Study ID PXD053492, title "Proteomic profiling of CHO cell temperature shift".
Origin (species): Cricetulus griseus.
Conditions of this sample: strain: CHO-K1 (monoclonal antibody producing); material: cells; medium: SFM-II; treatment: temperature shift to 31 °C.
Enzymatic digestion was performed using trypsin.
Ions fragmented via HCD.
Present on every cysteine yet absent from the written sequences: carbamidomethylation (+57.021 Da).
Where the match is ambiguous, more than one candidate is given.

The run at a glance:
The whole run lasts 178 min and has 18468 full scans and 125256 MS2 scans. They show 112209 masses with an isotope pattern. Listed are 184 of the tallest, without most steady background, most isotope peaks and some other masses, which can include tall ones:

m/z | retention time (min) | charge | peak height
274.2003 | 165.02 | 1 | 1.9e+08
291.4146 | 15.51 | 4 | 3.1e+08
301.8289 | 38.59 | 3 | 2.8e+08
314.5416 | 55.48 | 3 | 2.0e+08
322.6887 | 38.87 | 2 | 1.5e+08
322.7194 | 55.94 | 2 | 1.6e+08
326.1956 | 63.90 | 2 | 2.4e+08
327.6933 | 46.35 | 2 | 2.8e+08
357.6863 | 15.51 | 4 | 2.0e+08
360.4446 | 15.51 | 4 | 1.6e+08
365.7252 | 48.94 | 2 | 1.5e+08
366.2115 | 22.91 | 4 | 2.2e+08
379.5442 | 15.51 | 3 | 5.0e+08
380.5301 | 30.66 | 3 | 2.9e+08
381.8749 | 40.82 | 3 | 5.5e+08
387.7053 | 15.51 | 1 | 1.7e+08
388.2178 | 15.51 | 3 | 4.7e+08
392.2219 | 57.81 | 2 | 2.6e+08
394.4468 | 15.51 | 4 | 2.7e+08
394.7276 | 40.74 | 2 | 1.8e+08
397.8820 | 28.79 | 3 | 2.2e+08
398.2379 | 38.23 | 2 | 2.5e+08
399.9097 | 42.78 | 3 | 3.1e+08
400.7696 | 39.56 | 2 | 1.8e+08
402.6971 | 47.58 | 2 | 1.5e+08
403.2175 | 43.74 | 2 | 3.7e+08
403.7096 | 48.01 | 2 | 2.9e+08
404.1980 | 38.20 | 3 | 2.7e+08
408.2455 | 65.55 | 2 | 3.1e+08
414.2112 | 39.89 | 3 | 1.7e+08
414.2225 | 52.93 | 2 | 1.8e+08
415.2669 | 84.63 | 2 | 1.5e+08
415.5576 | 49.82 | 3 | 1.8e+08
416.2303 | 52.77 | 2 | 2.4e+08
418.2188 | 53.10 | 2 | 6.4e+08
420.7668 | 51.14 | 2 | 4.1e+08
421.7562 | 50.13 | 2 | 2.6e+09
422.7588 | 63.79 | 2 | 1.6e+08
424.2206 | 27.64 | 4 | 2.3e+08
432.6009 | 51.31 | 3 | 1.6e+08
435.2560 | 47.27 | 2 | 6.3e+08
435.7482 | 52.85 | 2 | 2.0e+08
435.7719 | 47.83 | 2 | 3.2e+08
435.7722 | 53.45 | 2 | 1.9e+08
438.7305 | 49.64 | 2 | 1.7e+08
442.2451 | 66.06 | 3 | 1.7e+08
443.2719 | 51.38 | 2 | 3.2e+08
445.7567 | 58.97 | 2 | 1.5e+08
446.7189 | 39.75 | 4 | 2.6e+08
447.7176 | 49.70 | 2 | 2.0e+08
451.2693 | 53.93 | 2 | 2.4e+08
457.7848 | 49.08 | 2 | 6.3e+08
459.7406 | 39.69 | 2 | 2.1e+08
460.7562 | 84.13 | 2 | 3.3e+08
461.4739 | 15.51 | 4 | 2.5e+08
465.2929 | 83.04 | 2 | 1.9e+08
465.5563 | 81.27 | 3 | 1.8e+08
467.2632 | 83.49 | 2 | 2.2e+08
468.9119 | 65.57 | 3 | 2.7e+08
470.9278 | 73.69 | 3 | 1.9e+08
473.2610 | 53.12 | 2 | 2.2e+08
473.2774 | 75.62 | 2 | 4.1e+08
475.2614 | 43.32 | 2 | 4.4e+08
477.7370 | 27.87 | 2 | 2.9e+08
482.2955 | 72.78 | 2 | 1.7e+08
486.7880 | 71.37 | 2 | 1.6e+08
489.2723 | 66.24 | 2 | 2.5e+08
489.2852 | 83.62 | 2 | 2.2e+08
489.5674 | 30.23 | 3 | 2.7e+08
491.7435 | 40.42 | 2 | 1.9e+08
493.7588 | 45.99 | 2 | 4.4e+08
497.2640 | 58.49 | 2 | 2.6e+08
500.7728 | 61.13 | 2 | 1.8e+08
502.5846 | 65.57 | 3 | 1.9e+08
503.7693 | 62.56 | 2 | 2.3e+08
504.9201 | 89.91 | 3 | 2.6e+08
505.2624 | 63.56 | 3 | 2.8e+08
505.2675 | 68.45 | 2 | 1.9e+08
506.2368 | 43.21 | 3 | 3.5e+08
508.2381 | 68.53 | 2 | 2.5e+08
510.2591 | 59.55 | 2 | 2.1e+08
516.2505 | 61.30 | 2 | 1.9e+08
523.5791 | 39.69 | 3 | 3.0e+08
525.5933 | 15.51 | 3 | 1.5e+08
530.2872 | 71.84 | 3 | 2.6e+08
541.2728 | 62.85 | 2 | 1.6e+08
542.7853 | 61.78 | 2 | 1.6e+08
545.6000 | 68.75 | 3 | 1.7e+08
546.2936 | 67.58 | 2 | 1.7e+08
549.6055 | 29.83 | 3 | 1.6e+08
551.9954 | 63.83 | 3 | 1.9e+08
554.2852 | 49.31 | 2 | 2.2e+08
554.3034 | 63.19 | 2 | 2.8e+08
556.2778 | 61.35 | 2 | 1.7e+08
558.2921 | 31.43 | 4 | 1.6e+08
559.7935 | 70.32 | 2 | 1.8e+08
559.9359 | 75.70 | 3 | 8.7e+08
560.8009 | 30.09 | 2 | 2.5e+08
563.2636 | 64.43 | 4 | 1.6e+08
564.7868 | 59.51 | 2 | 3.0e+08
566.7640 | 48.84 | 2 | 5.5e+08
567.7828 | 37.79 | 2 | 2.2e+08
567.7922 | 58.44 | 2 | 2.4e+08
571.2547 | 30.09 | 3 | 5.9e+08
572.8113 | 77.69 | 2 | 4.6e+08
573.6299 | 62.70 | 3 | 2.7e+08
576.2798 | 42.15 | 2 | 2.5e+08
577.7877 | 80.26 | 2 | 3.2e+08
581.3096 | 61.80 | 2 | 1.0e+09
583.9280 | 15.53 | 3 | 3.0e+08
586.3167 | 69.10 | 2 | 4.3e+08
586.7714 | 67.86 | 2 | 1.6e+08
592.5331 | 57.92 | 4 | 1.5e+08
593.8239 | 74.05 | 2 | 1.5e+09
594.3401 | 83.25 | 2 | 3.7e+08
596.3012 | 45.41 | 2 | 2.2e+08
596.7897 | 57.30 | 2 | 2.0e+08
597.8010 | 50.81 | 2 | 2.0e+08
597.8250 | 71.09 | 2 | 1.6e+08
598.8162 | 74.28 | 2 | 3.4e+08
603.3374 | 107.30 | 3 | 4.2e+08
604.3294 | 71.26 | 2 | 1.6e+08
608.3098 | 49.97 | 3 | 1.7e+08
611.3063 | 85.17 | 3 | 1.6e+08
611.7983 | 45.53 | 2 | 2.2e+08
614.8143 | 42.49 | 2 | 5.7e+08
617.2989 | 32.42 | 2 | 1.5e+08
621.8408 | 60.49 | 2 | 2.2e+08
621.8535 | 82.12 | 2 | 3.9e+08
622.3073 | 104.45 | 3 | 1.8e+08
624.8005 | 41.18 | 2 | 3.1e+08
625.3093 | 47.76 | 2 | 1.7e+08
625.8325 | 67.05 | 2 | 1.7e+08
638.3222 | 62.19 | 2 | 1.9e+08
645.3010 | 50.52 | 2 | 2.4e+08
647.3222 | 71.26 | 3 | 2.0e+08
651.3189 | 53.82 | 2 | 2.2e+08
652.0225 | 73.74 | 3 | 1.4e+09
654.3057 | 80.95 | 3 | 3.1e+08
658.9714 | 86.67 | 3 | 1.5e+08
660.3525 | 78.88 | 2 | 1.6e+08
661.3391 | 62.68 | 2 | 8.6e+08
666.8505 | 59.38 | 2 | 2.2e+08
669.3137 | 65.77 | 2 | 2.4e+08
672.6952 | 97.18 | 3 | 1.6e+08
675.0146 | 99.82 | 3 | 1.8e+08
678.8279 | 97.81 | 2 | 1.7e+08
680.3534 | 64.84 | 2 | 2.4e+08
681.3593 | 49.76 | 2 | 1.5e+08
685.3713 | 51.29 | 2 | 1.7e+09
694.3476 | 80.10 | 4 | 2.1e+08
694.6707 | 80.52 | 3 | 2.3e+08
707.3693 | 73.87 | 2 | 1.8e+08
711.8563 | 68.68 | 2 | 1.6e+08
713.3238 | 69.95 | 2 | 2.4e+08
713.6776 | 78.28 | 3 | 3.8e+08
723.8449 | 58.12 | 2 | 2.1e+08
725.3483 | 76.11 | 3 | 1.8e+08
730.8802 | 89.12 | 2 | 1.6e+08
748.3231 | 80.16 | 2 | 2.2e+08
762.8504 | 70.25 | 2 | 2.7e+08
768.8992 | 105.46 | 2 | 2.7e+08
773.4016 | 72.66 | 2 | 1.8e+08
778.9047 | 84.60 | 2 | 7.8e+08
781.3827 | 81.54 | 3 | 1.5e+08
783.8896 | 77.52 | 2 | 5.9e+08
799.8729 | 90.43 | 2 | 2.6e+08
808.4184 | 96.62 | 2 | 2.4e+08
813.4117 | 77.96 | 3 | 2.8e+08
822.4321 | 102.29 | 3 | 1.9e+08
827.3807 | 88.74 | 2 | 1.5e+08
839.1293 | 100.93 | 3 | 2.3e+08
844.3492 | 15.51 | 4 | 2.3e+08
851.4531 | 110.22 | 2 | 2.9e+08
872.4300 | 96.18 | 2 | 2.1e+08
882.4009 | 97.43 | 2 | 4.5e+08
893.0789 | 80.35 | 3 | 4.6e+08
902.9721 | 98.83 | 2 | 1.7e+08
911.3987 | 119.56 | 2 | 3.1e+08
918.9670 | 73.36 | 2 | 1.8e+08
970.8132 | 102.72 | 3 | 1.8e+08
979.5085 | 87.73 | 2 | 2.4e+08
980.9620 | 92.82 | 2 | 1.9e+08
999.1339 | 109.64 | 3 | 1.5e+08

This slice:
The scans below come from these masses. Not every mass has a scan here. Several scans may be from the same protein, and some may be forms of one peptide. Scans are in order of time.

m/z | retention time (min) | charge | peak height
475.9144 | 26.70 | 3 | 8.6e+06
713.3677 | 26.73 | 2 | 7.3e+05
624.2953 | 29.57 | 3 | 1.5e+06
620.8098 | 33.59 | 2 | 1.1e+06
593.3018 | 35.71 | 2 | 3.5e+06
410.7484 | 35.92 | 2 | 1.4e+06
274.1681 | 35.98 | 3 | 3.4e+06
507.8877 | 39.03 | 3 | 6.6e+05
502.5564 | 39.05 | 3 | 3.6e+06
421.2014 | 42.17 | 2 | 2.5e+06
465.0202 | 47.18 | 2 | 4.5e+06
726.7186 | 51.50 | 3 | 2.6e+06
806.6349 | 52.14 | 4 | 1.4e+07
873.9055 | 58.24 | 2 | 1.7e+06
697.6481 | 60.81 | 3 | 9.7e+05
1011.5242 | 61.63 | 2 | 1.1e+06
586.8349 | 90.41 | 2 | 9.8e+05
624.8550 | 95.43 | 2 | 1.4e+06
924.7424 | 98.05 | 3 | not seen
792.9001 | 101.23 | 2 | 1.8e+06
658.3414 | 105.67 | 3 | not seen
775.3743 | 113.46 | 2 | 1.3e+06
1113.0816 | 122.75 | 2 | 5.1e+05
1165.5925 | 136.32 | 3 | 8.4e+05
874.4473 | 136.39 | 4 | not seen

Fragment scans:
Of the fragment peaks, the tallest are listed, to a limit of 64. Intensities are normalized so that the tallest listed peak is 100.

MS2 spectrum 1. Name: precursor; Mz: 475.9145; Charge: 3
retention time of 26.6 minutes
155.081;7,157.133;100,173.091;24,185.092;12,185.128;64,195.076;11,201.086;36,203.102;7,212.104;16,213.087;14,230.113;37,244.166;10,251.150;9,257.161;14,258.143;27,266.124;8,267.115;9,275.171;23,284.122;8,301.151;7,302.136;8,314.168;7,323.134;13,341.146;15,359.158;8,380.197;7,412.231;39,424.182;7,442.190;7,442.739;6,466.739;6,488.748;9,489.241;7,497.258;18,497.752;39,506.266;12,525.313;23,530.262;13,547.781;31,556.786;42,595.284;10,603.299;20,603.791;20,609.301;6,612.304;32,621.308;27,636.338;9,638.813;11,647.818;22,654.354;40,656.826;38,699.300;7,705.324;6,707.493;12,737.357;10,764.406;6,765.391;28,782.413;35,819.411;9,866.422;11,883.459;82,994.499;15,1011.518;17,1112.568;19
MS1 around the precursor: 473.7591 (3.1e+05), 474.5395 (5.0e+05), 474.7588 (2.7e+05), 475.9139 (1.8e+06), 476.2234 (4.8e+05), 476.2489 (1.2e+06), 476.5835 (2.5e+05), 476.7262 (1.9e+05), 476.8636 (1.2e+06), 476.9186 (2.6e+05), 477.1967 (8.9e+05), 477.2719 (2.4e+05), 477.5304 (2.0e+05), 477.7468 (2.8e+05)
Peptide matches: {"LAETQTQELHQK": "high"}
Explained peaks:
a2: 157.133
y7: 883.459
b2: 185.128
y9++: 556.786
y5: 654.354
y8-NH3++: 497.752
y3: 412.231
y11++: 656.826
int(TQ): 230.113
int(AE): 201.086
y6: 782.413
y10-H2O++: 612.304
y9-H2O++: 547.781
y6-NH3: 765.391
y10++: 621.308
y2-NH3: 258.143
int(AE-CO): 173.091
y2: 275.171
y4: 525.313
y11-H2O++: 647.818
y9: 1112.568
y8-H2O++: 497.258
y8: 1011.518
int(TQ-H2O): 212.104
int(ETQ-H2O): 341.146
y8-NH3: 994.499
y2-H2O: 257.161
y8++: 506.266
int(LH): 251.150
int(HQ): 266.124
int(AET-H2O): 284.122
int(AET): 302.136
int(ETQ): 359.158
b3: 314.168
y6-H2O: 764.406

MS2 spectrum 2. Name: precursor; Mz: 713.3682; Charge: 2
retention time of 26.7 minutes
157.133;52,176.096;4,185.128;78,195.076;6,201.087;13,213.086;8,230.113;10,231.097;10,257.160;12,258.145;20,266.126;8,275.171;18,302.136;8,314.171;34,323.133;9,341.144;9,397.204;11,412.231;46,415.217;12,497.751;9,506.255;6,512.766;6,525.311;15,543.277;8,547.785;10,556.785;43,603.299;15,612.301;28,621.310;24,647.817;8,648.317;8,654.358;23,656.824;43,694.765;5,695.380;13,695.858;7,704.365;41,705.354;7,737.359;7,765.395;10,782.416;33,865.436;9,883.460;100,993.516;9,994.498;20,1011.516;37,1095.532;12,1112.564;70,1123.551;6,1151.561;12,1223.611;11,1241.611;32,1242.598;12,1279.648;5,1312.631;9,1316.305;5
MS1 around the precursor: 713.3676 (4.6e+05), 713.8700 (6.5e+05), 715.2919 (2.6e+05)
The same neutral mass as scan 1, at another charge and at about the same time. Recurring here: scan 1's y6, y7, y8, y8++, y9, y9++, y10++ and y11++.
Peptide matches: {"LAETQTQELHQK": "high"}
Explained peaks:
y7: 883.460
b2: 185.128
y9: 1112.564
a2: 157.133
y3: 412.231
y11++: 656.824
y9++: 556.785
precursor-H2O++: 704.365
y8: 1011.516
b3: 314.171
y6: 782.416
y10: 1241.611
y10-H2O++: 612.301
y10++: 621.310
y5: 654.358
y8-NH3: 994.498
y2-NH3: 258.145
y2: 275.171
y4: 525.311
int(AE): 201.087
y9-NH3: 1095.532
b10: 1151.561
b4: 415.217
y2-H2O: 257.160
y10-H2O: 1223.611
b4-H2O: 397.204
y6-NH3: 765.395
int(TQ): 230.113
y9-H2O++: 547.785
int(ET): 231.097
y8-H2O: 993.516
y11: 1312.631
y8-NH3++: 497.751
y7-H2O: 865.436
b5: 543.277
int(ET-H2O): 213.086
y11-NH3++: 648.317
int(HQ): 266.126
int(AET): 302.136
y11-H2O++: 647.817
y8++: 506.255
b11: 1279.648

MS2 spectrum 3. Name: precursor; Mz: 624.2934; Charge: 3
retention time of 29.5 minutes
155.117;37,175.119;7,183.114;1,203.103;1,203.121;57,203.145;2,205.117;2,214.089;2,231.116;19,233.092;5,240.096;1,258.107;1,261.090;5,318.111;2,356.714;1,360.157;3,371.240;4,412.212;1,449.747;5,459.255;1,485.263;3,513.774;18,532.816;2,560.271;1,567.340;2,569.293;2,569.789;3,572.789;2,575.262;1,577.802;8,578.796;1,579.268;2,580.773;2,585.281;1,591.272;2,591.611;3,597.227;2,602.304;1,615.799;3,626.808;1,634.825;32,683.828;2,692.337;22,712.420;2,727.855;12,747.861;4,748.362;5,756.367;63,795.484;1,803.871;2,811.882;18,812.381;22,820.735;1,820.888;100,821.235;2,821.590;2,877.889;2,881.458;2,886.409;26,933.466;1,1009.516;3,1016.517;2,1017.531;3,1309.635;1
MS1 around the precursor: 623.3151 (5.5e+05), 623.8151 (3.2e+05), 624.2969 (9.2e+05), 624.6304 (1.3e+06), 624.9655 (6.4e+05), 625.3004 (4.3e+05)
Peptide matches: {"VMEGADNQGAGEQGRPVR": "high"}
Explained peaks:
y16++: 820.888
y15++: 756.367
a2: 203.121
y12++: 634.825
y17++: 886.409
y13++: 692.337
y16-NH3++: 812.381
b2: 231.116
y16-H2O++: 811.882
y10++: 513.774
y14++: 727.855
y11++: 577.802
y1: 175.119
int(ME): 261.090
y8++: 449.747
y15-NH3++ isotope: 748.362
y15-NH3++: 747.861
y3: 371.240
y9++: 485.263
y17+++ isotope: 591.611
b3: 360.157
y10-NH3: 1009.516
y13-NH3++: 683.828
y11-NH3++: 569.293
y17-NH3++: 877.889
y8-NH3: 881.458
y6: 712.420
y5-NH3: 567.340
y17+++: 591.272
int(MEG): 318.111
int(EQ): 258.107
int(EQ-H2O): 240.096
y6++: 356.714

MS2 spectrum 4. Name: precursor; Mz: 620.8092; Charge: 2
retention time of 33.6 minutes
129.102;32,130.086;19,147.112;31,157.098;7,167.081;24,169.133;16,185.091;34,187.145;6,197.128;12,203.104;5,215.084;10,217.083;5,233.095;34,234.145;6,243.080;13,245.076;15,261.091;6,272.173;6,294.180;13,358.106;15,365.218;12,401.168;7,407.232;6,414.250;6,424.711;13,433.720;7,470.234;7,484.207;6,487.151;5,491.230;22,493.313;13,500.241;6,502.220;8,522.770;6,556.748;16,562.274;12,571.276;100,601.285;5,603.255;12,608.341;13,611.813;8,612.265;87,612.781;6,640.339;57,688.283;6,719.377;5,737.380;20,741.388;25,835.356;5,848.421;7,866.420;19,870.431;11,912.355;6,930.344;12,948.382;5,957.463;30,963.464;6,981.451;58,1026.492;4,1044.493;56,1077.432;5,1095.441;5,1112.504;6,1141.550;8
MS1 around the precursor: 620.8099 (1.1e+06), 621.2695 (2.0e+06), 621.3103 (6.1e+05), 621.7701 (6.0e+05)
Peptide matches: {"VPSSETPEAAPR": "high"}
Explained peaks:
y11++: 571.276
y6: 640.339
y10: 1044.493
y9: 957.463
y7: 741.388
a2: 169.133
b2: 197.128
y11-H2O++: 562.274
y8: 870.431
precursor-H2O++: 611.813
y11: 1141.550
int(PSSE): 401.168
y9-H2O++: 470.234
y4: 414.250
y2: 272.173
b5: 500.241
b6: 601.285
y10-H2O: 1026.492
Probable second peptide in the scan: EMDEEDKAFK (2+, m/z 621.27): y1 147.112, b2 261.091, y2 294.180, y3 365.218, y4 493.313, y5 608.341, y6 737.380, y7 866.420, y8 981.451

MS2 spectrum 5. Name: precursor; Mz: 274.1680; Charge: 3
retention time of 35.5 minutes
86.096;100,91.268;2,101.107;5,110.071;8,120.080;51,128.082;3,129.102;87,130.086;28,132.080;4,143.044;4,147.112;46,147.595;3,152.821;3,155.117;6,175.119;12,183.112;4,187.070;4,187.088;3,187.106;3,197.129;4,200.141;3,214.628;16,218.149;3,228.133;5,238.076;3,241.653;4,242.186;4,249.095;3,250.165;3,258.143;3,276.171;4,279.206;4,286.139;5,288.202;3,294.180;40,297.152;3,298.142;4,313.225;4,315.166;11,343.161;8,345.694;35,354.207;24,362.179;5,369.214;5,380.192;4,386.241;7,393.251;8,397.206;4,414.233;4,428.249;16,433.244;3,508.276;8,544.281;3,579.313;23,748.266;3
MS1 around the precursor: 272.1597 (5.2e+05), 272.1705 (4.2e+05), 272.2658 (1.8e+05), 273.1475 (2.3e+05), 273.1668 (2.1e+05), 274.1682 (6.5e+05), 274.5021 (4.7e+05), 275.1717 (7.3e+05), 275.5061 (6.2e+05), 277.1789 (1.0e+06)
Peptide matches: {"LKADVFK": "high"}
Explained peaks:
Imm-L/I: 86.096
y1-H2O: 129.102
Imm-F: 120.080
y1: 147.112
y2: 294.180
y6-NH3++: 345.694
y1-NH3: 130.086
y6++: 354.207
y5: 579.313
b4++: 214.628
b4: 428.249
int(KAD): 315.166
y4: 508.276
y3: 393.251
int(ADV): 286.139
Imm-K: 101.107
int(AD): 187.070
b2: 242.186
y3++: 197.129
y2-H2O: 276.171
b3: 313.225
int(KADV): 414.233
int(KA): 200.141
y2++: 147.595

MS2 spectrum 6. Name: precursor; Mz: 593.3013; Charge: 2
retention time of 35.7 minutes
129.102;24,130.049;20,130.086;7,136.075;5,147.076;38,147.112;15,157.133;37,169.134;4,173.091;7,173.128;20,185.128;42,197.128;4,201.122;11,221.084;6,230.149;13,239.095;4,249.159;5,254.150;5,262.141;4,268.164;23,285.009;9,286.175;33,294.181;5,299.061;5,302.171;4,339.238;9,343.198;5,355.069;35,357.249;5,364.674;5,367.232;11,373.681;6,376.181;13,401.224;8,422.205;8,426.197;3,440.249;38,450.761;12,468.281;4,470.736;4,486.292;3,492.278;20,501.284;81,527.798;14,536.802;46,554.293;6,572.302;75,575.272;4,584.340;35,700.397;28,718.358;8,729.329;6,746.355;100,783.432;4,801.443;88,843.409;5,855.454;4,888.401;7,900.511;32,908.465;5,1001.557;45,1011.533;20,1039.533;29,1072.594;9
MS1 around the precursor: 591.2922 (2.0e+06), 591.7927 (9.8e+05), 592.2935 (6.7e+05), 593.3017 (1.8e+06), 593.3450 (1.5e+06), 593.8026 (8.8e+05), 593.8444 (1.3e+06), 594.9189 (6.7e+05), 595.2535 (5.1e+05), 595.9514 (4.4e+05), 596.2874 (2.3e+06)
Peptide matches: {"RPQYSNPPVQ": "high"}
Explained peaks:
b6: 746.355
y4: 440.249
y1: 147.076
b9: 1039.533
y1-NH3: 130.049
a9: 1011.533
b7++: 422.205
a6: 718.358
b6++: 373.681
y5: 554.293
b6-NH3: 729.329
Imm-Y: 136.075
y3: 343.198
int(PPV): 294.181
b6-H2O++: 364.674
b7: 843.409
b8++: 470.736

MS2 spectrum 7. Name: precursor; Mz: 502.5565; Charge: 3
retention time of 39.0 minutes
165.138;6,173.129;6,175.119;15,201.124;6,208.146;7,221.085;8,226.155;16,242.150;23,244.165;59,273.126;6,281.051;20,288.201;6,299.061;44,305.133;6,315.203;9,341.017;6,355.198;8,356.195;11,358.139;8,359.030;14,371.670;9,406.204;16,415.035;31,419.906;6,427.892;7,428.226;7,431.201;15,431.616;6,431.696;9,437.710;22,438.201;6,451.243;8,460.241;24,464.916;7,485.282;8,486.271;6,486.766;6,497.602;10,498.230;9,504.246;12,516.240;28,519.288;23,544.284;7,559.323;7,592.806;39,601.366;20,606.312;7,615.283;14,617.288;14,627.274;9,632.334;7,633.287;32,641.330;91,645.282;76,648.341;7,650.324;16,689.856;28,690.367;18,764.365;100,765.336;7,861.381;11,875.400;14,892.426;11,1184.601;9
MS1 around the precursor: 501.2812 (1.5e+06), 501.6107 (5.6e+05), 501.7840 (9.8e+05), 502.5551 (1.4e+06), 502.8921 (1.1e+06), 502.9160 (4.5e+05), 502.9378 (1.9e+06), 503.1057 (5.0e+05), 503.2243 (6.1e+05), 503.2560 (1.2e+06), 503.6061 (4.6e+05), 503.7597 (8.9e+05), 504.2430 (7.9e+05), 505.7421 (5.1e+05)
Peptide matches: {"ERTEEPMEMEPK": "high"}
Explained peaks:
b5: 645.282
y2: 244.165
y5: 633.287
b4: 516.240
y2-H2O: 226.155
y7++: 431.201
y5-H2O: 615.283
a5: 617.288
y4: 504.246
y7: 861.381
b4-H2O: 498.230
b5-H2O: 627.274
b6++: 371.670
y3-H2O: 355.198
int(EPM): 358.139
Probable second peptide in the scan: IQNMISSGR (2+, m/z 503.26): y1 175.119, b2 242.150, y4 406.204, y5 519.288, y6 650.324, y7 764.365, y8 892.426

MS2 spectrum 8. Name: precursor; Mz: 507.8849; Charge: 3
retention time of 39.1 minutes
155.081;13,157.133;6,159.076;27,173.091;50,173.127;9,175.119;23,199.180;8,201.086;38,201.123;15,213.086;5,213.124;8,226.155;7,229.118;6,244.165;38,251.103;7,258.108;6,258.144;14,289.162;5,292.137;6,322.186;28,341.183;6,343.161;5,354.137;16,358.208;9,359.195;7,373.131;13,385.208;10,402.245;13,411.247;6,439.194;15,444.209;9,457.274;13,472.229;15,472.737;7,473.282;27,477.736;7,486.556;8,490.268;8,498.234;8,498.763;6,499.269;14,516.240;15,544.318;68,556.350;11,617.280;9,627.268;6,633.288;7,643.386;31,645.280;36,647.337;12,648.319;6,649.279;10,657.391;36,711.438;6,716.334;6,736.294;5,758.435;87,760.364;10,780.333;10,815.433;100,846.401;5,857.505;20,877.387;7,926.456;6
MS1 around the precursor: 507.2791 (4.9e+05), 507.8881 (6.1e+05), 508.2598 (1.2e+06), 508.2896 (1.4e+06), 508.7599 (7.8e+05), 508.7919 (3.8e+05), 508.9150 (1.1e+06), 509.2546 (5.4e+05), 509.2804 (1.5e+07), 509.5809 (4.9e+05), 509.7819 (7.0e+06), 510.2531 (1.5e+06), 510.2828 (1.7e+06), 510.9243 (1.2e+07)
Against scan 7, this peptide measures about 15.99 Da heavier. Recurring here: that scan's b4, b5, y2 and y5. Shifted by that mass, divided by the ion's charge: scan 7's y7 to 877.387, y7++ to 439.194.
Peptide matches: {"ERTEEPM[+15.9949]EMEPK": "low", "ERTEEPMEM[+15.9949]EPK": "very low"}
Explained peaks for the leading candidate:
y2: 244.165
b5: 645.280
b4: 516.240
y7++: 439.194
y6: 780.333
b4-H2O: 498.234
precursor-CH4SO+++: 486.556
y2-H2O: 226.155
y5: 633.288
y7: 877.387
b5-H2O: 627.268
Probable second peptide in the scan: AEGDVAALNR (2+, m/z 508.26): y1 175.119, b2 201.086, b3 258.108, y2 289.162, b4 373.131, y3 402.245, y4 473.282, y5 544.318, y6 643.386, y8 815.433

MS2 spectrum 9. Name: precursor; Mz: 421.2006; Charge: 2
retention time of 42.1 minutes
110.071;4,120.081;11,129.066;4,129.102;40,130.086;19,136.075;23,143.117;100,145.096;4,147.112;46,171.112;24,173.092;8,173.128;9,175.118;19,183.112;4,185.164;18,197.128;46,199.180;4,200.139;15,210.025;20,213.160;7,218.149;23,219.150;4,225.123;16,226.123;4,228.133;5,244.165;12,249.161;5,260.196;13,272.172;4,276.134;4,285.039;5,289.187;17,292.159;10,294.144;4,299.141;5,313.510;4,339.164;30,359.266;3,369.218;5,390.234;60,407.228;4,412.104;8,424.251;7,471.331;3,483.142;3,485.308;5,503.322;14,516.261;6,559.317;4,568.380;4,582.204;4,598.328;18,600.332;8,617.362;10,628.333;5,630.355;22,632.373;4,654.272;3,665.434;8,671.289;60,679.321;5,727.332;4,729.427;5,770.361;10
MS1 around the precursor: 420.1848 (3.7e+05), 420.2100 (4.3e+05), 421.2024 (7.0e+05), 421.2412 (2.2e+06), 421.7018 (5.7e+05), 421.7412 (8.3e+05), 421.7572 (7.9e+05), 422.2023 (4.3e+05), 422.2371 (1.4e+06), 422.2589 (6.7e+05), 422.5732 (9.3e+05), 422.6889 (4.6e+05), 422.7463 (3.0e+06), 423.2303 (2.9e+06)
Peptide matches: unassigned

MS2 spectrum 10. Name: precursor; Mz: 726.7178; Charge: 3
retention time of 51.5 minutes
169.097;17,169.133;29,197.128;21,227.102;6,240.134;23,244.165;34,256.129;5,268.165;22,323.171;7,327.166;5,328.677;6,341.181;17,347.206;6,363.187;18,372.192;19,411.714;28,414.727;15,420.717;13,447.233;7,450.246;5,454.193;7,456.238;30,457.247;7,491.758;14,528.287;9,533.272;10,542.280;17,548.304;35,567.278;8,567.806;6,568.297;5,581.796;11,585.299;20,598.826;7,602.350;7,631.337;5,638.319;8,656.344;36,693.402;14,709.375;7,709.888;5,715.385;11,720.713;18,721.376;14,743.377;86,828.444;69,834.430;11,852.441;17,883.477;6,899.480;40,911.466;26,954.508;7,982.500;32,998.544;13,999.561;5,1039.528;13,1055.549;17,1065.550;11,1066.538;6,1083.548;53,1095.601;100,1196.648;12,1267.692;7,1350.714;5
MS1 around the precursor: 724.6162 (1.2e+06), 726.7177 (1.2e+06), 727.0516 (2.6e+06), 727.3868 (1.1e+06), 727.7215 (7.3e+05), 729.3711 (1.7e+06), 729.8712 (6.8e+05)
Peptide matches: {"RAASAAGASPAATPVAPESGTIPK": "high"}
Explained peaks:
y11: 1095.601
b9: 743.377
y8: 828.444
b13: 1083.548
y9: 899.480
b8: 656.344
y11++: 548.304
y2: 244.165
b12: 982.500
b11++: 456.238
int(PV-CO): 169.133
b10-H2O++: 411.714
b11: 911.466
int(PAA): 240.134
int(PVA): 268.165
int(PV): 197.128
b7: 585.299
b9++: 372.192
b9-H2O++: 363.187
precursor-H2O+++: 720.713
a13: 1055.549
int(PA): 169.097
b13++: 542.280
y19-H2O++: 852.441
int(PAAT): 341.181
y8++: 414.727
b12++: 491.758
y10: 998.544
b10++: 420.717
y12: 1196.648
b13-H2O: 1065.550
b14-H2O++: 581.796
b17-H2O++: 715.385
b13-H2O++: 533.272
b6: 528.287
a12: 954.508
y12++: 598.826
b5: 457.247
b11-H2O++: 447.233
y13: 1267.692
y6: 602.350
y15-H2O++: 709.375
int(PE): 227.102
b13-NH3: 1066.538
b8++: 328.677
a11: 883.477
b16: 1350.714
y15-NH3++: 709.888
int(ASP): 256.129
y9++: 450.246
b15-H2O++: 631.337
int(ASPA): 327.166

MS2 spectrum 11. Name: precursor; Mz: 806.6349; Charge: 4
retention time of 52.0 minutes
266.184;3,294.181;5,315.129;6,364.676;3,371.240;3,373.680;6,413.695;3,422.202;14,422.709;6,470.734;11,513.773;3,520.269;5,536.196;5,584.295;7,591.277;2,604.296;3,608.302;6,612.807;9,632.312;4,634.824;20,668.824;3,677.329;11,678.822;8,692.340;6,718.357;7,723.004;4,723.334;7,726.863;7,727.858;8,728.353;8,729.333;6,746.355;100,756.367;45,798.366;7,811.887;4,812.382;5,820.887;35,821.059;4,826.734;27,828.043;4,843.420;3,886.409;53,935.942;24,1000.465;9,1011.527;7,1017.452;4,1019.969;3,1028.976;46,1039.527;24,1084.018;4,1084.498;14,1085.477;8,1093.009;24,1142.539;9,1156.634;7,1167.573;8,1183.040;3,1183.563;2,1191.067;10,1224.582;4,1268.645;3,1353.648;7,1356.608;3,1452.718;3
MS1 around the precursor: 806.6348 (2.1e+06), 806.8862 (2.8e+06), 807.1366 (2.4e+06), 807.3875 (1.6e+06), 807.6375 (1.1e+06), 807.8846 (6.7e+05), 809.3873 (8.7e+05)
Relative to scan 3, this peptide measures about 1352.65 Da heavier. Shared peaks include scan 3's y10++, y12++, y13++, y14++, y15++, y16++, y17++ and y17+++.
Peptide matches: {"RPQYSNPPVQGEVMEGADNQGAGEQGRPVR": "high"}
Explained peaks:
b6: 746.355
y17++: 886.409
y20++: 1028.976
y15++: 756.367
y16++: 820.887
y24+++: 826.734
y21++: 1093.009
b9: 1039.527
y18++: 935.942
y12++: 634.824
y21-NH3++: 1084.498
b7++: 422.202
b12++: 677.329
b8++: 470.734
y23++: 1191.067
b11++: 612.807
y19++: 1000.465
y22++: 1142.539
b6-H2O: 728.353
b10: 1167.573
y14++: 727.858
b10++: 584.295
a9: 1011.527
b12: 1353.648
b13-NH3++: 718.357
b13++: 726.863
b6++: 373.680
y13++: 692.340
int(QGE): 315.129
int(PPVQGE): 608.302
b6-NH3: 729.333
y16-NH3++: 812.382
b9++: 520.269
int(PPV): 294.181
b5: 632.312
y16-H2O++: 811.887
b12-NH3++: 668.824
b6-H2O++: 364.676
y3: 371.240
b11-NH3++: 604.296
b23-H2O++: 1183.040
b7-NH3++: 413.695
y12: 1268.645
y20-H2O++: 1019.969
b13: 1452.718
y10++: 513.773
y17+++: 591.277

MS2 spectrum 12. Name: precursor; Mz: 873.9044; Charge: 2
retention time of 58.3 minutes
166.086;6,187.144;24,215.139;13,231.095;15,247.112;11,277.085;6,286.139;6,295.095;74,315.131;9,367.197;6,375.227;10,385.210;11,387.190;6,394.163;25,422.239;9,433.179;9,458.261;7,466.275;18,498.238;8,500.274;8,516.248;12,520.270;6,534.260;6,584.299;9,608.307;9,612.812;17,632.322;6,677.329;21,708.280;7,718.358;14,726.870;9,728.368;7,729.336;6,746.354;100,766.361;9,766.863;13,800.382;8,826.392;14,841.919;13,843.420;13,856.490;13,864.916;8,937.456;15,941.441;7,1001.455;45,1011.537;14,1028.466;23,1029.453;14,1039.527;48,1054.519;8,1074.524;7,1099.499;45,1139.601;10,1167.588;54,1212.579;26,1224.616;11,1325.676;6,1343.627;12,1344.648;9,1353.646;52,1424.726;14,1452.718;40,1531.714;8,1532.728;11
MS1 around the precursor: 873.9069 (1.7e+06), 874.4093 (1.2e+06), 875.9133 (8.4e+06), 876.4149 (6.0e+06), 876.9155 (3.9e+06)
Relative to scan 6, the neutral mass is about 561.21 Da heavier. Recurring here: scan 6's b6, b7 and b9. Moved by the same mass: that scan's y1 to 708.280 (y6 here), y4 to 1001.455 (y9 here).
Peptide matches: {"RPQYSNPPVQGEVM[+15.9949]E": "high"}
Explained peaks:
b6: 746.354
y2: 295.095
b10: 1167.588
b12: 1353.646
b9: 1039.527
y9: 1001.455
b13: 1452.718
y3: 394.163
b12++: 677.329
b11++: 612.812
y9-CH4SO: 937.456
y2-CH4SO: 231.095
a13: 1424.726
a9: 1011.537
b13-NH3++: 718.358
b7-NH3: 826.392
b7: 843.420
b11: 1224.616
int(VM[+15.9949]): 247.112
b10++: 584.299
int(QGE): 315.131
int(PPVQ): 422.239
b13++: 726.870
precursor-H2O++: 864.916
b14++: 800.382
y6: 708.280
b5: 632.322
y2-H2O: 277.085
b6-NH3: 729.336
int(GEV): 286.139
b9++: 520.270

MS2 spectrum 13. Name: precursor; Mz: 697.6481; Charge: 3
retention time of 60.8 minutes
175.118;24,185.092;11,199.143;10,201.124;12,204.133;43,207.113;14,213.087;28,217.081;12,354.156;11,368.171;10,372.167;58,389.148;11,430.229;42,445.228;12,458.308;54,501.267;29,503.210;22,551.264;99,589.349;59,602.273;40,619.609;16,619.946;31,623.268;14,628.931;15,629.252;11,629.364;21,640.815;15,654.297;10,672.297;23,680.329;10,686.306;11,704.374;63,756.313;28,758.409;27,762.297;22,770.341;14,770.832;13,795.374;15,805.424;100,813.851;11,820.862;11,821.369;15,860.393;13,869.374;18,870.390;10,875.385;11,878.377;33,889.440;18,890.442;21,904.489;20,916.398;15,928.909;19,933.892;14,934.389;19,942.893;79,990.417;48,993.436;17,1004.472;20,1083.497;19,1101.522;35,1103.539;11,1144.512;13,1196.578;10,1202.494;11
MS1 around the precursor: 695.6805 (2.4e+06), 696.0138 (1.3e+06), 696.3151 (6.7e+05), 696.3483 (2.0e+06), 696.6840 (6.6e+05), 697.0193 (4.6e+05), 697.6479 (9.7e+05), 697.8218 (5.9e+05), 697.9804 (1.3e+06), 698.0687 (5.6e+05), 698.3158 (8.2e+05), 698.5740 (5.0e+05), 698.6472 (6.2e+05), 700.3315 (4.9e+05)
Peptide matches: {"AYHMVCLDPDMEKAPEGK": "high"}
Explained peaks:
y10++: 551.264
b3: 372.167
b8: 990.417
y2: 204.133
y4: 430.229
b5: 602.273
y10: 1101.522
y5: 501.267
int(DP): 213.087
y7: 758.409
int(PDMEKA): 672.297
b6: 762.297
b4: 503.210
y6: 629.364
y9: 1004.472
y16++: 928.909
y10-H2O: 1083.497
y8: 889.440
a2: 207.113
y15++: 860.393
y8++: 445.228
int(CLD): 389.148
int(DP-CO): 185.092
b10: 1202.494
b7: 875.385
b3-H2O: 354.156

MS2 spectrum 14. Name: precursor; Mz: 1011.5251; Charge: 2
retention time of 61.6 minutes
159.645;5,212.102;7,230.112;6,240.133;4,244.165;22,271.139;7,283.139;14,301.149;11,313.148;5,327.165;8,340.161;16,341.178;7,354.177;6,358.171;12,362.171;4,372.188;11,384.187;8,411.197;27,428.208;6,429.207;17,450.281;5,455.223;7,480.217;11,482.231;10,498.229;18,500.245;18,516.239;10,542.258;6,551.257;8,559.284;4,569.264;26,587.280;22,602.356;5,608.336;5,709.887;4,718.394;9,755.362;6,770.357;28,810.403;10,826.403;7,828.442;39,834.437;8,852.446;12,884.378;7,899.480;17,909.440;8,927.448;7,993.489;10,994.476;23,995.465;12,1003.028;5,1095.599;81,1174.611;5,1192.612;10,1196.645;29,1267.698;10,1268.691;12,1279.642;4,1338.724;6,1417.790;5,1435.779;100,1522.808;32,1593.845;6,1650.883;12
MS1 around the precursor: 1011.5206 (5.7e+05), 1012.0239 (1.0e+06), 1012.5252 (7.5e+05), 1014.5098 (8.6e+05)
Against scan 10, this peptide measures about 156.10 Da lighter. Recurring here: that scan's y2, y6, y8, y9, y11, y12 and y13. Shifted by that mass: that scan's b5 to 301.149 (b4 here), b6 to 372.188 (b5 here), b7 to 429.207 (b6 here), b8 to 500.245 (b7 here), b9 to 587.280 (b8 here).
Peptide matches: {"AASAAGASPAATPVAPESGTIPK": "high"}
Explained peaks:
y15: 1435.779
y11: 1095.599
y8: 828.442
y16: 1522.808
y12: 1196.645
b6-H2O: 411.197
b8-H2O: 569.264
b8: 587.280
y2: 244.165
b7: 500.245
y9: 899.480
b6: 429.207
b4-H2O: 283.139
y19-H2O++: 852.446
y18: 1650.883
y13 isotope: 1268.691
b4: 301.149
b5: 372.188
b7-H2O: 482.231
y13: 1267.698
y15++: 718.394
int(ASPA): 327.165
b12-H2O: 909.440
b3-H2O: 212.102
b11: 826.403
int(PAAT): 341.178
b12: 927.448
int(AAGA): 271.139
y17: 1593.845
b5-H2O: 354.177
y14: 1338.724
b10: 755.362
b3: 230.112
int(GASP): 313.148
y6: 602.356
precursor-NH3++: 1003.028
y15-NH3++: 709.887
a8: 559.284
int(PAA): 240.133

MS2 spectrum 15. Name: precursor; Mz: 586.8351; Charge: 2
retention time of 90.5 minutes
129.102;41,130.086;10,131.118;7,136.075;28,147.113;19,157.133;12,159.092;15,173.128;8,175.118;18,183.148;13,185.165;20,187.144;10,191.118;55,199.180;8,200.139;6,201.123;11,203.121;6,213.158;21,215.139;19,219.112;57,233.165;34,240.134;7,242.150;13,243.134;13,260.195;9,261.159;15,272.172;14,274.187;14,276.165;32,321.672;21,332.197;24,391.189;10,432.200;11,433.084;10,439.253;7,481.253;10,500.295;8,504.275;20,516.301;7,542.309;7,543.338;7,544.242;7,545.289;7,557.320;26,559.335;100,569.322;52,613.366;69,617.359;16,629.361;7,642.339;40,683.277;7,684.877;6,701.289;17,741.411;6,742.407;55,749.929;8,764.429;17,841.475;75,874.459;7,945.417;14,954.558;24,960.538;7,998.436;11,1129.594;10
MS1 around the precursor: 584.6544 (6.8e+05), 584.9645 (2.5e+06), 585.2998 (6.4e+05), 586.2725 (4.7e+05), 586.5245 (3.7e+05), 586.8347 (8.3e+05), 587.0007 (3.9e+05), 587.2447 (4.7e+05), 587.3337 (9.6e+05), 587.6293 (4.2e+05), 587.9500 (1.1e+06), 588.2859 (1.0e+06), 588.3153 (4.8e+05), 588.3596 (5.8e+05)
Peptide matches: {"AFIVEPLEVR": "high"}
Explained peaks:
y7: 841.475
y5: 613.366
b2: 219.112
y6: 742.407
a2: 191.118
y8: 954.558
b3: 332.197
y1: 175.118
y2: 274.187
y9-H2O++: 542.309
int(IVEP): 439.253

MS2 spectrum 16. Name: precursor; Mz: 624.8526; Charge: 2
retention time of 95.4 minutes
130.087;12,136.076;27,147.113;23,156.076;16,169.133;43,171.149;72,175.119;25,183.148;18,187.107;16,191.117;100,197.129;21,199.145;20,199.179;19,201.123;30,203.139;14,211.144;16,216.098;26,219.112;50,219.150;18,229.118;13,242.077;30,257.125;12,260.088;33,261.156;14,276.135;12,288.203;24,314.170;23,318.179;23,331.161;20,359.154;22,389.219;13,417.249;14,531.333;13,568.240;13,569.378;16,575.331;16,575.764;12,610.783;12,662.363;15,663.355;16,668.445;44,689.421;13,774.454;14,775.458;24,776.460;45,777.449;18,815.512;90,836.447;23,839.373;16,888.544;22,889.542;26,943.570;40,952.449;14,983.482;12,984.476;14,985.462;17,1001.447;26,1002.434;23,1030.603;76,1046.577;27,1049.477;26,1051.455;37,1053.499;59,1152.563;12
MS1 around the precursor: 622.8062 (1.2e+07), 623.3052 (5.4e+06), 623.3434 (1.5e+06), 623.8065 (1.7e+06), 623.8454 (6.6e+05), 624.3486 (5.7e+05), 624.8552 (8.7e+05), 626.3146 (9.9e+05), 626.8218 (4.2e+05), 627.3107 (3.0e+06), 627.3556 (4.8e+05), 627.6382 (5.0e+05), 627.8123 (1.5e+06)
Peptide matches: {"AFSQFVRPLIA": "high"}
Explained peaks:
a2: 191.117
y7: 815.512
y9: 1030.603
b2: 219.112
y6: 668.445
y8: 943.570
b9: 1046.577
b7: 836.447
y5: 569.378
y2: 203.139

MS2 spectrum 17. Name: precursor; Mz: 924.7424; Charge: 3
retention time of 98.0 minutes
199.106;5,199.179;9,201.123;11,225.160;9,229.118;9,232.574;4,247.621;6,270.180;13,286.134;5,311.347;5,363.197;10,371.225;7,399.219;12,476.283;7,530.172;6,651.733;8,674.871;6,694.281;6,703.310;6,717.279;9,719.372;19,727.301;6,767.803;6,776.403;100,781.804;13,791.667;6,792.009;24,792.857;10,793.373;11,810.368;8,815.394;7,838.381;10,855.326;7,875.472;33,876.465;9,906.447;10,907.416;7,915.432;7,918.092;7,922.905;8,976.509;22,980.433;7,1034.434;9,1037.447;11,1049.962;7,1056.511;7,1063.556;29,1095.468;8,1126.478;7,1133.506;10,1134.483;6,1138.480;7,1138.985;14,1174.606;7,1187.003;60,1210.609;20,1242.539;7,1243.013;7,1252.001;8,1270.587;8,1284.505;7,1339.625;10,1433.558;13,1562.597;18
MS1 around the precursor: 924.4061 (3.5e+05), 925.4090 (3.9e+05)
Peptide matches: {"ESGYCTGHEPDSLEFSTVGGWISTR": "fairly high"}
Explained peaks:
y7: 776.403
y8: 875.472
y10: 1063.556
y9: 976.509
y11: 1210.609
y6: 719.372
b14: 1562.597
b13: 1433.558
b14++: 781.804
int(SL): 201.123
y3: 363.197
b13++: 717.279
b12-H2O++: 651.733
y4: 476.283
b15++: 855.326

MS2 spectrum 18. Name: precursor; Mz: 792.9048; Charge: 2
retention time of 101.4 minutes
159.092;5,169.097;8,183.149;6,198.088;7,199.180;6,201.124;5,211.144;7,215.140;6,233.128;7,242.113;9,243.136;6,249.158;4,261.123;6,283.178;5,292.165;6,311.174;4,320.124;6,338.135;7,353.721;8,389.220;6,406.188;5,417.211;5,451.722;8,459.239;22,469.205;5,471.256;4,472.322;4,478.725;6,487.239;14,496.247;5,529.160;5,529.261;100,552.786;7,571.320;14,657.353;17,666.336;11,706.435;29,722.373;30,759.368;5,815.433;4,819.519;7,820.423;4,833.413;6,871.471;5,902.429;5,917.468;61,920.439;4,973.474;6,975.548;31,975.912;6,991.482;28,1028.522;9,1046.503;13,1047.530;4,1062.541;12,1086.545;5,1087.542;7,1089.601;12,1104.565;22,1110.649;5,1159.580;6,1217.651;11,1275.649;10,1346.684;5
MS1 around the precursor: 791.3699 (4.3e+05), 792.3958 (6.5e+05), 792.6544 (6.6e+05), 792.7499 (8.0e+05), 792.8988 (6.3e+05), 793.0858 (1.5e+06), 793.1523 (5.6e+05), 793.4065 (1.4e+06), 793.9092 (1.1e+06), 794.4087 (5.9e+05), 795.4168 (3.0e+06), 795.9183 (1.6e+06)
Peptide matches: {"TLNQYSIPEINHR": "fairly high"}
Explained peaks:
b8: 917.468
b9: 1046.503
b9-H2O: 1028.522
b10: 1159.580
b2: 215.140
b3-H2O: 311.174
b7: 820.423
Probable second peptide in the scan: GADKVNTFSALLLEPYKPPSTQ (3+, m/z 792.75): b5 471.256, y5 529.261, y6 657.353, b8 833.413, b9 920.439, b10 991.482, b11 1104.565, b12 1217.651

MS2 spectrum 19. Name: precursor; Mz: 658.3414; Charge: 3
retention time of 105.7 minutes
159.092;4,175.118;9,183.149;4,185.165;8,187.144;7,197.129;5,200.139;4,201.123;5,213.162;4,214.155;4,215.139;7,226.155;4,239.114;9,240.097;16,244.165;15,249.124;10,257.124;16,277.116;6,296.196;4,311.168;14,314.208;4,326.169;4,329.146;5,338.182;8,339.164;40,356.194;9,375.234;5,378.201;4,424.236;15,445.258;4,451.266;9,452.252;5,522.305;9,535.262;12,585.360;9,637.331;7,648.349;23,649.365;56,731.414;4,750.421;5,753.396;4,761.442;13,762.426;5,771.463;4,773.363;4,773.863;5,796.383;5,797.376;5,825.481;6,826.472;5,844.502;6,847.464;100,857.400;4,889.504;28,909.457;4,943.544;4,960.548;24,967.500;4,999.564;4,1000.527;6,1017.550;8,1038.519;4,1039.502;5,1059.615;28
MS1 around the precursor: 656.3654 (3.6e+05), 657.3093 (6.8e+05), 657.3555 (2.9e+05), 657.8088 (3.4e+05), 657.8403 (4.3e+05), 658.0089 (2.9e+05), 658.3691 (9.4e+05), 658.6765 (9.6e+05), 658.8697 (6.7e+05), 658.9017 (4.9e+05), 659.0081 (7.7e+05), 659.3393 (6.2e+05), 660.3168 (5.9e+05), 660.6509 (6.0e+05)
Peptide matches: {"AAADLGTEAGVQQLLCTVR": "high"}
Explained peaks:
y7: 889.504
y5: 648.349
y6: 761.442
y4: 535.262
y1: 175.118
y8: 1017.550
y8-NH3: 1000.527
y3: 375.234
b4: 329.146
b10: 857.400
Probable second peptide in the scan: QQVLPLDSIFR (2+, m/z 658.37): b2 257.124, b3 356.194, y4 522.305, y5 637.331, y7 847.464, y8 960.548, y9 1059.615

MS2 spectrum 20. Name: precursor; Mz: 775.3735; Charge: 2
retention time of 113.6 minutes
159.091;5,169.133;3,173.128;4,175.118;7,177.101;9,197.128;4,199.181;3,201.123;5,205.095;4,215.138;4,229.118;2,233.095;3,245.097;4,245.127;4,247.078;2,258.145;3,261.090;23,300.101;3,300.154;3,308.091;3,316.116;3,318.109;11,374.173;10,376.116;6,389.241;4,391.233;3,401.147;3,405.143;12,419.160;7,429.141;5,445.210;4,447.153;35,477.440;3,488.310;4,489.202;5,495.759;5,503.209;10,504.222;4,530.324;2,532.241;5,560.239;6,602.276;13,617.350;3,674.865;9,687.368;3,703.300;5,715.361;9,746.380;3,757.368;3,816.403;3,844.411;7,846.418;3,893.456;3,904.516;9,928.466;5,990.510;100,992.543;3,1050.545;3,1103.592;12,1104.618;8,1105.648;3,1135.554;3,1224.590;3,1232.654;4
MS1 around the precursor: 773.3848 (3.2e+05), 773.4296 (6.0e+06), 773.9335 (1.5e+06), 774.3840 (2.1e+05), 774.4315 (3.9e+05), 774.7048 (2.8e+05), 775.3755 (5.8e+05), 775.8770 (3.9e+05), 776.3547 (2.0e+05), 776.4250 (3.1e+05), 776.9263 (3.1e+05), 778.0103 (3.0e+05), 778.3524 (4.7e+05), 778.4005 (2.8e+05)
Peptide matches: {"ADMEIPFEEVLEK": "high"}
Explained peaks:
y8: 990.510
b4: 447.153
int(ME): 261.090
int(PFEEV): 602.276
y9: 1103.592
b3: 318.109
int(PFEE): 503.209
int(MEI): 374.173
int(PFEEVL): 715.361
a4: 419.160
int(DME): 376.116
b5: 560.239
y8++: 495.759
b4-H2O: 429.141
int(DMEI): 489.202
int(EV-CO): 201.123
a5: 532.241
int(PF): 245.127
y10: 1232.654
y3: 389.241
y4: 488.310
y7: 893.456
y5: 617.350
int(ME-CO): 233.095
y6: 746.380
b3-H2O: 300.101
y2-H2O: 258.145
int(EV): 229.118

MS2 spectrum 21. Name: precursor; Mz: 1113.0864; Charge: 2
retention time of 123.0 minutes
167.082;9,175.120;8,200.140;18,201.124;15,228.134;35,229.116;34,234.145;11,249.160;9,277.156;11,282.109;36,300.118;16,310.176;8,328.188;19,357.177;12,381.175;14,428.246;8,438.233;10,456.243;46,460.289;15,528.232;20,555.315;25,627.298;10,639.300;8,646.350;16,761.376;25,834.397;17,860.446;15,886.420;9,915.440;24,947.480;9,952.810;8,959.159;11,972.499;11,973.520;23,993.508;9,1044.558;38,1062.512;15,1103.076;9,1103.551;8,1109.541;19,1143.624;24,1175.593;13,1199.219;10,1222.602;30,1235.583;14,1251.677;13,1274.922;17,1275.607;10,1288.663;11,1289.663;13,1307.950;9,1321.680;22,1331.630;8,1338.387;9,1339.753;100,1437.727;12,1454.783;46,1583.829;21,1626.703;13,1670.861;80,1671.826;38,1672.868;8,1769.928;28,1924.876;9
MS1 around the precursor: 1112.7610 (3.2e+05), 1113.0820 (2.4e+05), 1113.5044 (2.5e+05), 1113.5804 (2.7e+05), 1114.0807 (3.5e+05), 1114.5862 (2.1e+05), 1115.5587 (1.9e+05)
Peptide matches: {"VEVQVSEDPVVALVDADATLR": "high"}
Explained peaks:
y13: 1339.753
y16: 1670.861
b4: 456.243
y14: 1454.783
y10: 1044.558
int(VQ): 228.134
b2: 229.116
y17: 1769.928
b5: 555.315
y7: 761.376
y11: 1143.624
y9: 973.520
y15: 1583.829
b3: 328.188
int(VQ-CO): 200.140
y6: 646.350
a2: 201.124
y8: 860.446
y4: 460.289
int(EVQ): 357.177
b4-H2O: 438.233
b8: 886.420
y1: 175.120
b3-H2O: 310.176

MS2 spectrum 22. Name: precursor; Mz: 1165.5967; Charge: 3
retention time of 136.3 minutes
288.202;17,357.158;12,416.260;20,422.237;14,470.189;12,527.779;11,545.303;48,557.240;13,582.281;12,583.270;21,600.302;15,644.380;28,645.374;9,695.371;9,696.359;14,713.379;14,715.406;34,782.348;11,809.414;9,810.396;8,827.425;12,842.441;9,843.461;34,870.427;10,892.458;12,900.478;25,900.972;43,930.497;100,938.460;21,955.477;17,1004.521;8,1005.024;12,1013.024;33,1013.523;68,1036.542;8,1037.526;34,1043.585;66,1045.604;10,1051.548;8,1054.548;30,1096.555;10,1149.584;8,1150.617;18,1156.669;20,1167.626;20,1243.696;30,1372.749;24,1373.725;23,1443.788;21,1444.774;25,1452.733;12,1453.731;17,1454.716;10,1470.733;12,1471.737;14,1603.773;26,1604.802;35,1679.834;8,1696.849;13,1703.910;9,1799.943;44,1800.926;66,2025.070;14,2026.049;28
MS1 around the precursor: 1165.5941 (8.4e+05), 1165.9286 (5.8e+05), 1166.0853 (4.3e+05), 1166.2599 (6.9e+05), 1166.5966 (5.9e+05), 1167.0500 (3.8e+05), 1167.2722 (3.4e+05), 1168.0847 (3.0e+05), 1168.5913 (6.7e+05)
Peptide matches: {"QTEQLLNQVLSSEPQPVCAESLLSQAVEQLR": "high"}
Explained peaks:
y8: 930.497
y18++ isotope: 1013.523
y9: 1043.585
y4: 545.303
y16: 1799.943
y16++ isotope: 900.972
y6: 715.406
b9-NH3: 1037.526
y7: 843.461
y18++: 1013.024
b9: 1054.548
y11: 1243.696
y5: 644.380
y16++: 900.478
y12: 1372.749
y13: 1443.788
b8-NH3: 938.460
b5-NH3: 583.270
y3: 416.260
y10: 1156.669
b10: 1167.626
b10-NH3: 1150.617
b13-NH3: 1453.731
b8: 955.477
y2: 288.202
b5: 600.302
b6-NH3: 696.359
y18: 2025.070
y7++: 422.237
b6: 713.379
b13 isotope: 1471.737
int(PVCAE): 557.240
int(PVC): 357.158
b13: 1470.733
b13-H2O: 1452.733
b4-NH3: 470.189
b5-H2O: 582.281
b7: 827.425
y18-NH3++ isotope: 1005.024
b6-H2O: 695.371
b7-H2O: 809.414
b9-H2O: 1036.542
b7-NH3: 810.396
y18-NH3++: 1004.521

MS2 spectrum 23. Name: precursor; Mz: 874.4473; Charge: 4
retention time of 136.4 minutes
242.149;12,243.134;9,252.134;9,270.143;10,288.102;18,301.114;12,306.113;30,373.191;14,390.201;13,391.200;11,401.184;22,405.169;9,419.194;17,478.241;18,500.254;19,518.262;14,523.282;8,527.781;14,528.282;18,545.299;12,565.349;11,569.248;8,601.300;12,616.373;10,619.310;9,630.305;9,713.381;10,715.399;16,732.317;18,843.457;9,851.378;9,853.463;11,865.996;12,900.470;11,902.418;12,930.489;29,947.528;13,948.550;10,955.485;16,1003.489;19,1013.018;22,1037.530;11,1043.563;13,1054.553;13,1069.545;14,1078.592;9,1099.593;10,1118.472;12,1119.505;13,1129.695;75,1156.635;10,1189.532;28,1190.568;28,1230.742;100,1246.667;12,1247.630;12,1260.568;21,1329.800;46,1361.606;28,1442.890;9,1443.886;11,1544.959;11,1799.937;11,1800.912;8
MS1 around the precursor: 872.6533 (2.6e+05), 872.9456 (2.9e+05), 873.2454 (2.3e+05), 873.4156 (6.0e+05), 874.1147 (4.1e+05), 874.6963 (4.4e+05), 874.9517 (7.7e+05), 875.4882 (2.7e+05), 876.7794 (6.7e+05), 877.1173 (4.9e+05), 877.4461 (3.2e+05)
Same neutral mass as scan 22, in a different charge state and at about the same time. Recurring here: scan 22's b9, y4, y6, y7, y8, y16, y16++ and y18++.
Peptide matches: {"QTEQLLNQVLSSEPQPVCAESLLSQAVEQLR": "fairly high"}
Explained peaks:
y8: 930.489
y18++: 1013.018
y4-NH3: 528.282
y6: 715.399
b8: 955.485
b9: 1054.553
y4: 545.299
y16: 1799.937
y16++: 900.470
b9-NH3: 1037.530
b6: 713.381
y7: 843.457

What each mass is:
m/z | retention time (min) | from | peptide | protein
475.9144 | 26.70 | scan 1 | LAETQTQELHQK | Diablo IAP-binding mitochondrial protein (A0A061IA34)
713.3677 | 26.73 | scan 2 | LAETQTQELHQK | Diablo IAP-binding mitochondrial protein (A0A061IA34)
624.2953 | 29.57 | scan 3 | VMEGADNQGAGEQGRPVR | Ybx1
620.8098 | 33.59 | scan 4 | VPSSETPEAAPR | Plekho2
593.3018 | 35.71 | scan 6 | RPQYSNPPVQ | Ybx1
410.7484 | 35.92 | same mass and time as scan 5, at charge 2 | LKADVFK | Chd4
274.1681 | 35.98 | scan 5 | LKADVFK | Chd4
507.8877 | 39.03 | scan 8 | ERTEEPM[+15.9949]EMEPK (site uncertain) | Chd4
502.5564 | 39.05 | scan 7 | ERTEEPMEMEPK | Chd4
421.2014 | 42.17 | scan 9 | unassigned | -
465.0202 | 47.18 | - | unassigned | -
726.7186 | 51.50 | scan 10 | RAASAAGASPAATPVAPESGTIPK | Agps
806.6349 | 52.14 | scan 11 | RPQYSNPPVQGEVMEGADNQGAGEQGRPVR | Ybx1
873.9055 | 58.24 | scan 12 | RPQYSNPPVQGEVM[+15.9949]E | Ybx1
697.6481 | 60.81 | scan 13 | AYHMVCLDPDMEKAPEGK | Chd4
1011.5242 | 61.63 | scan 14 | AASAAGASPAATPVAPESGTIPK | Agps
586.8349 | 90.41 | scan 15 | AFIVEPLEVR | Akap9
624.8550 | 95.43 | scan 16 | AFSQFVRPLIA | Chd4
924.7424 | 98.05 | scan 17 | ESGYCTGHEPDSLEFSTVGGWISTR | Agps
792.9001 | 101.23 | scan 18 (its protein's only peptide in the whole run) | TLNQYSIPEINHR | Chst11 (rests on one peptide)
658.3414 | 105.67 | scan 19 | AAADLGTEAGVQQLLCTVR | Spr
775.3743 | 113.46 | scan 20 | ADMEIPFEEVLEK | Wfs1
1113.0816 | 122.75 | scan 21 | VEVQVSEDPVVALVDADATLR | Cd276
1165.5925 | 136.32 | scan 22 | QTEQLLNQVLSSEPQPVCAESLLSQAVEQLR | Plekho2
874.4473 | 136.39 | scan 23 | QTEQLLNQVLSSEPQPVCAESLLSQAVEQLR | Plekho2

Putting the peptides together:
- Scans 3, 6, 11 and 12: 4 peptides of Y box protein 1 (Ybx1, A0A8C2LH34). These scans cover residues 203-232 of its 322 residues.
- Scans 4, 22 and 23: 2 peptides of Pleckstrin homology domain containing, family O member 2 (Plekho2, A0A3L7HVZ0). These scans cover residues 293-304 and 431-461 of its 499 residues.
- Scans 5, 7, 8, 13 and 16: 4 peptides of Chromodomain-helicase-DNA-binding protein 4 (Chd4, A0A9J7GE95). These scans cover residues 180-190, 391-408, 958-964 and 1667-1678 of its 1954 residues.
- Scans 10, 14 and 17: 3 peptides of Alkylglycerone-phosphate synthase (Agps, A0A8C2LHC6). These scans cover residues 74-97 and 305-329 of its 670 residues.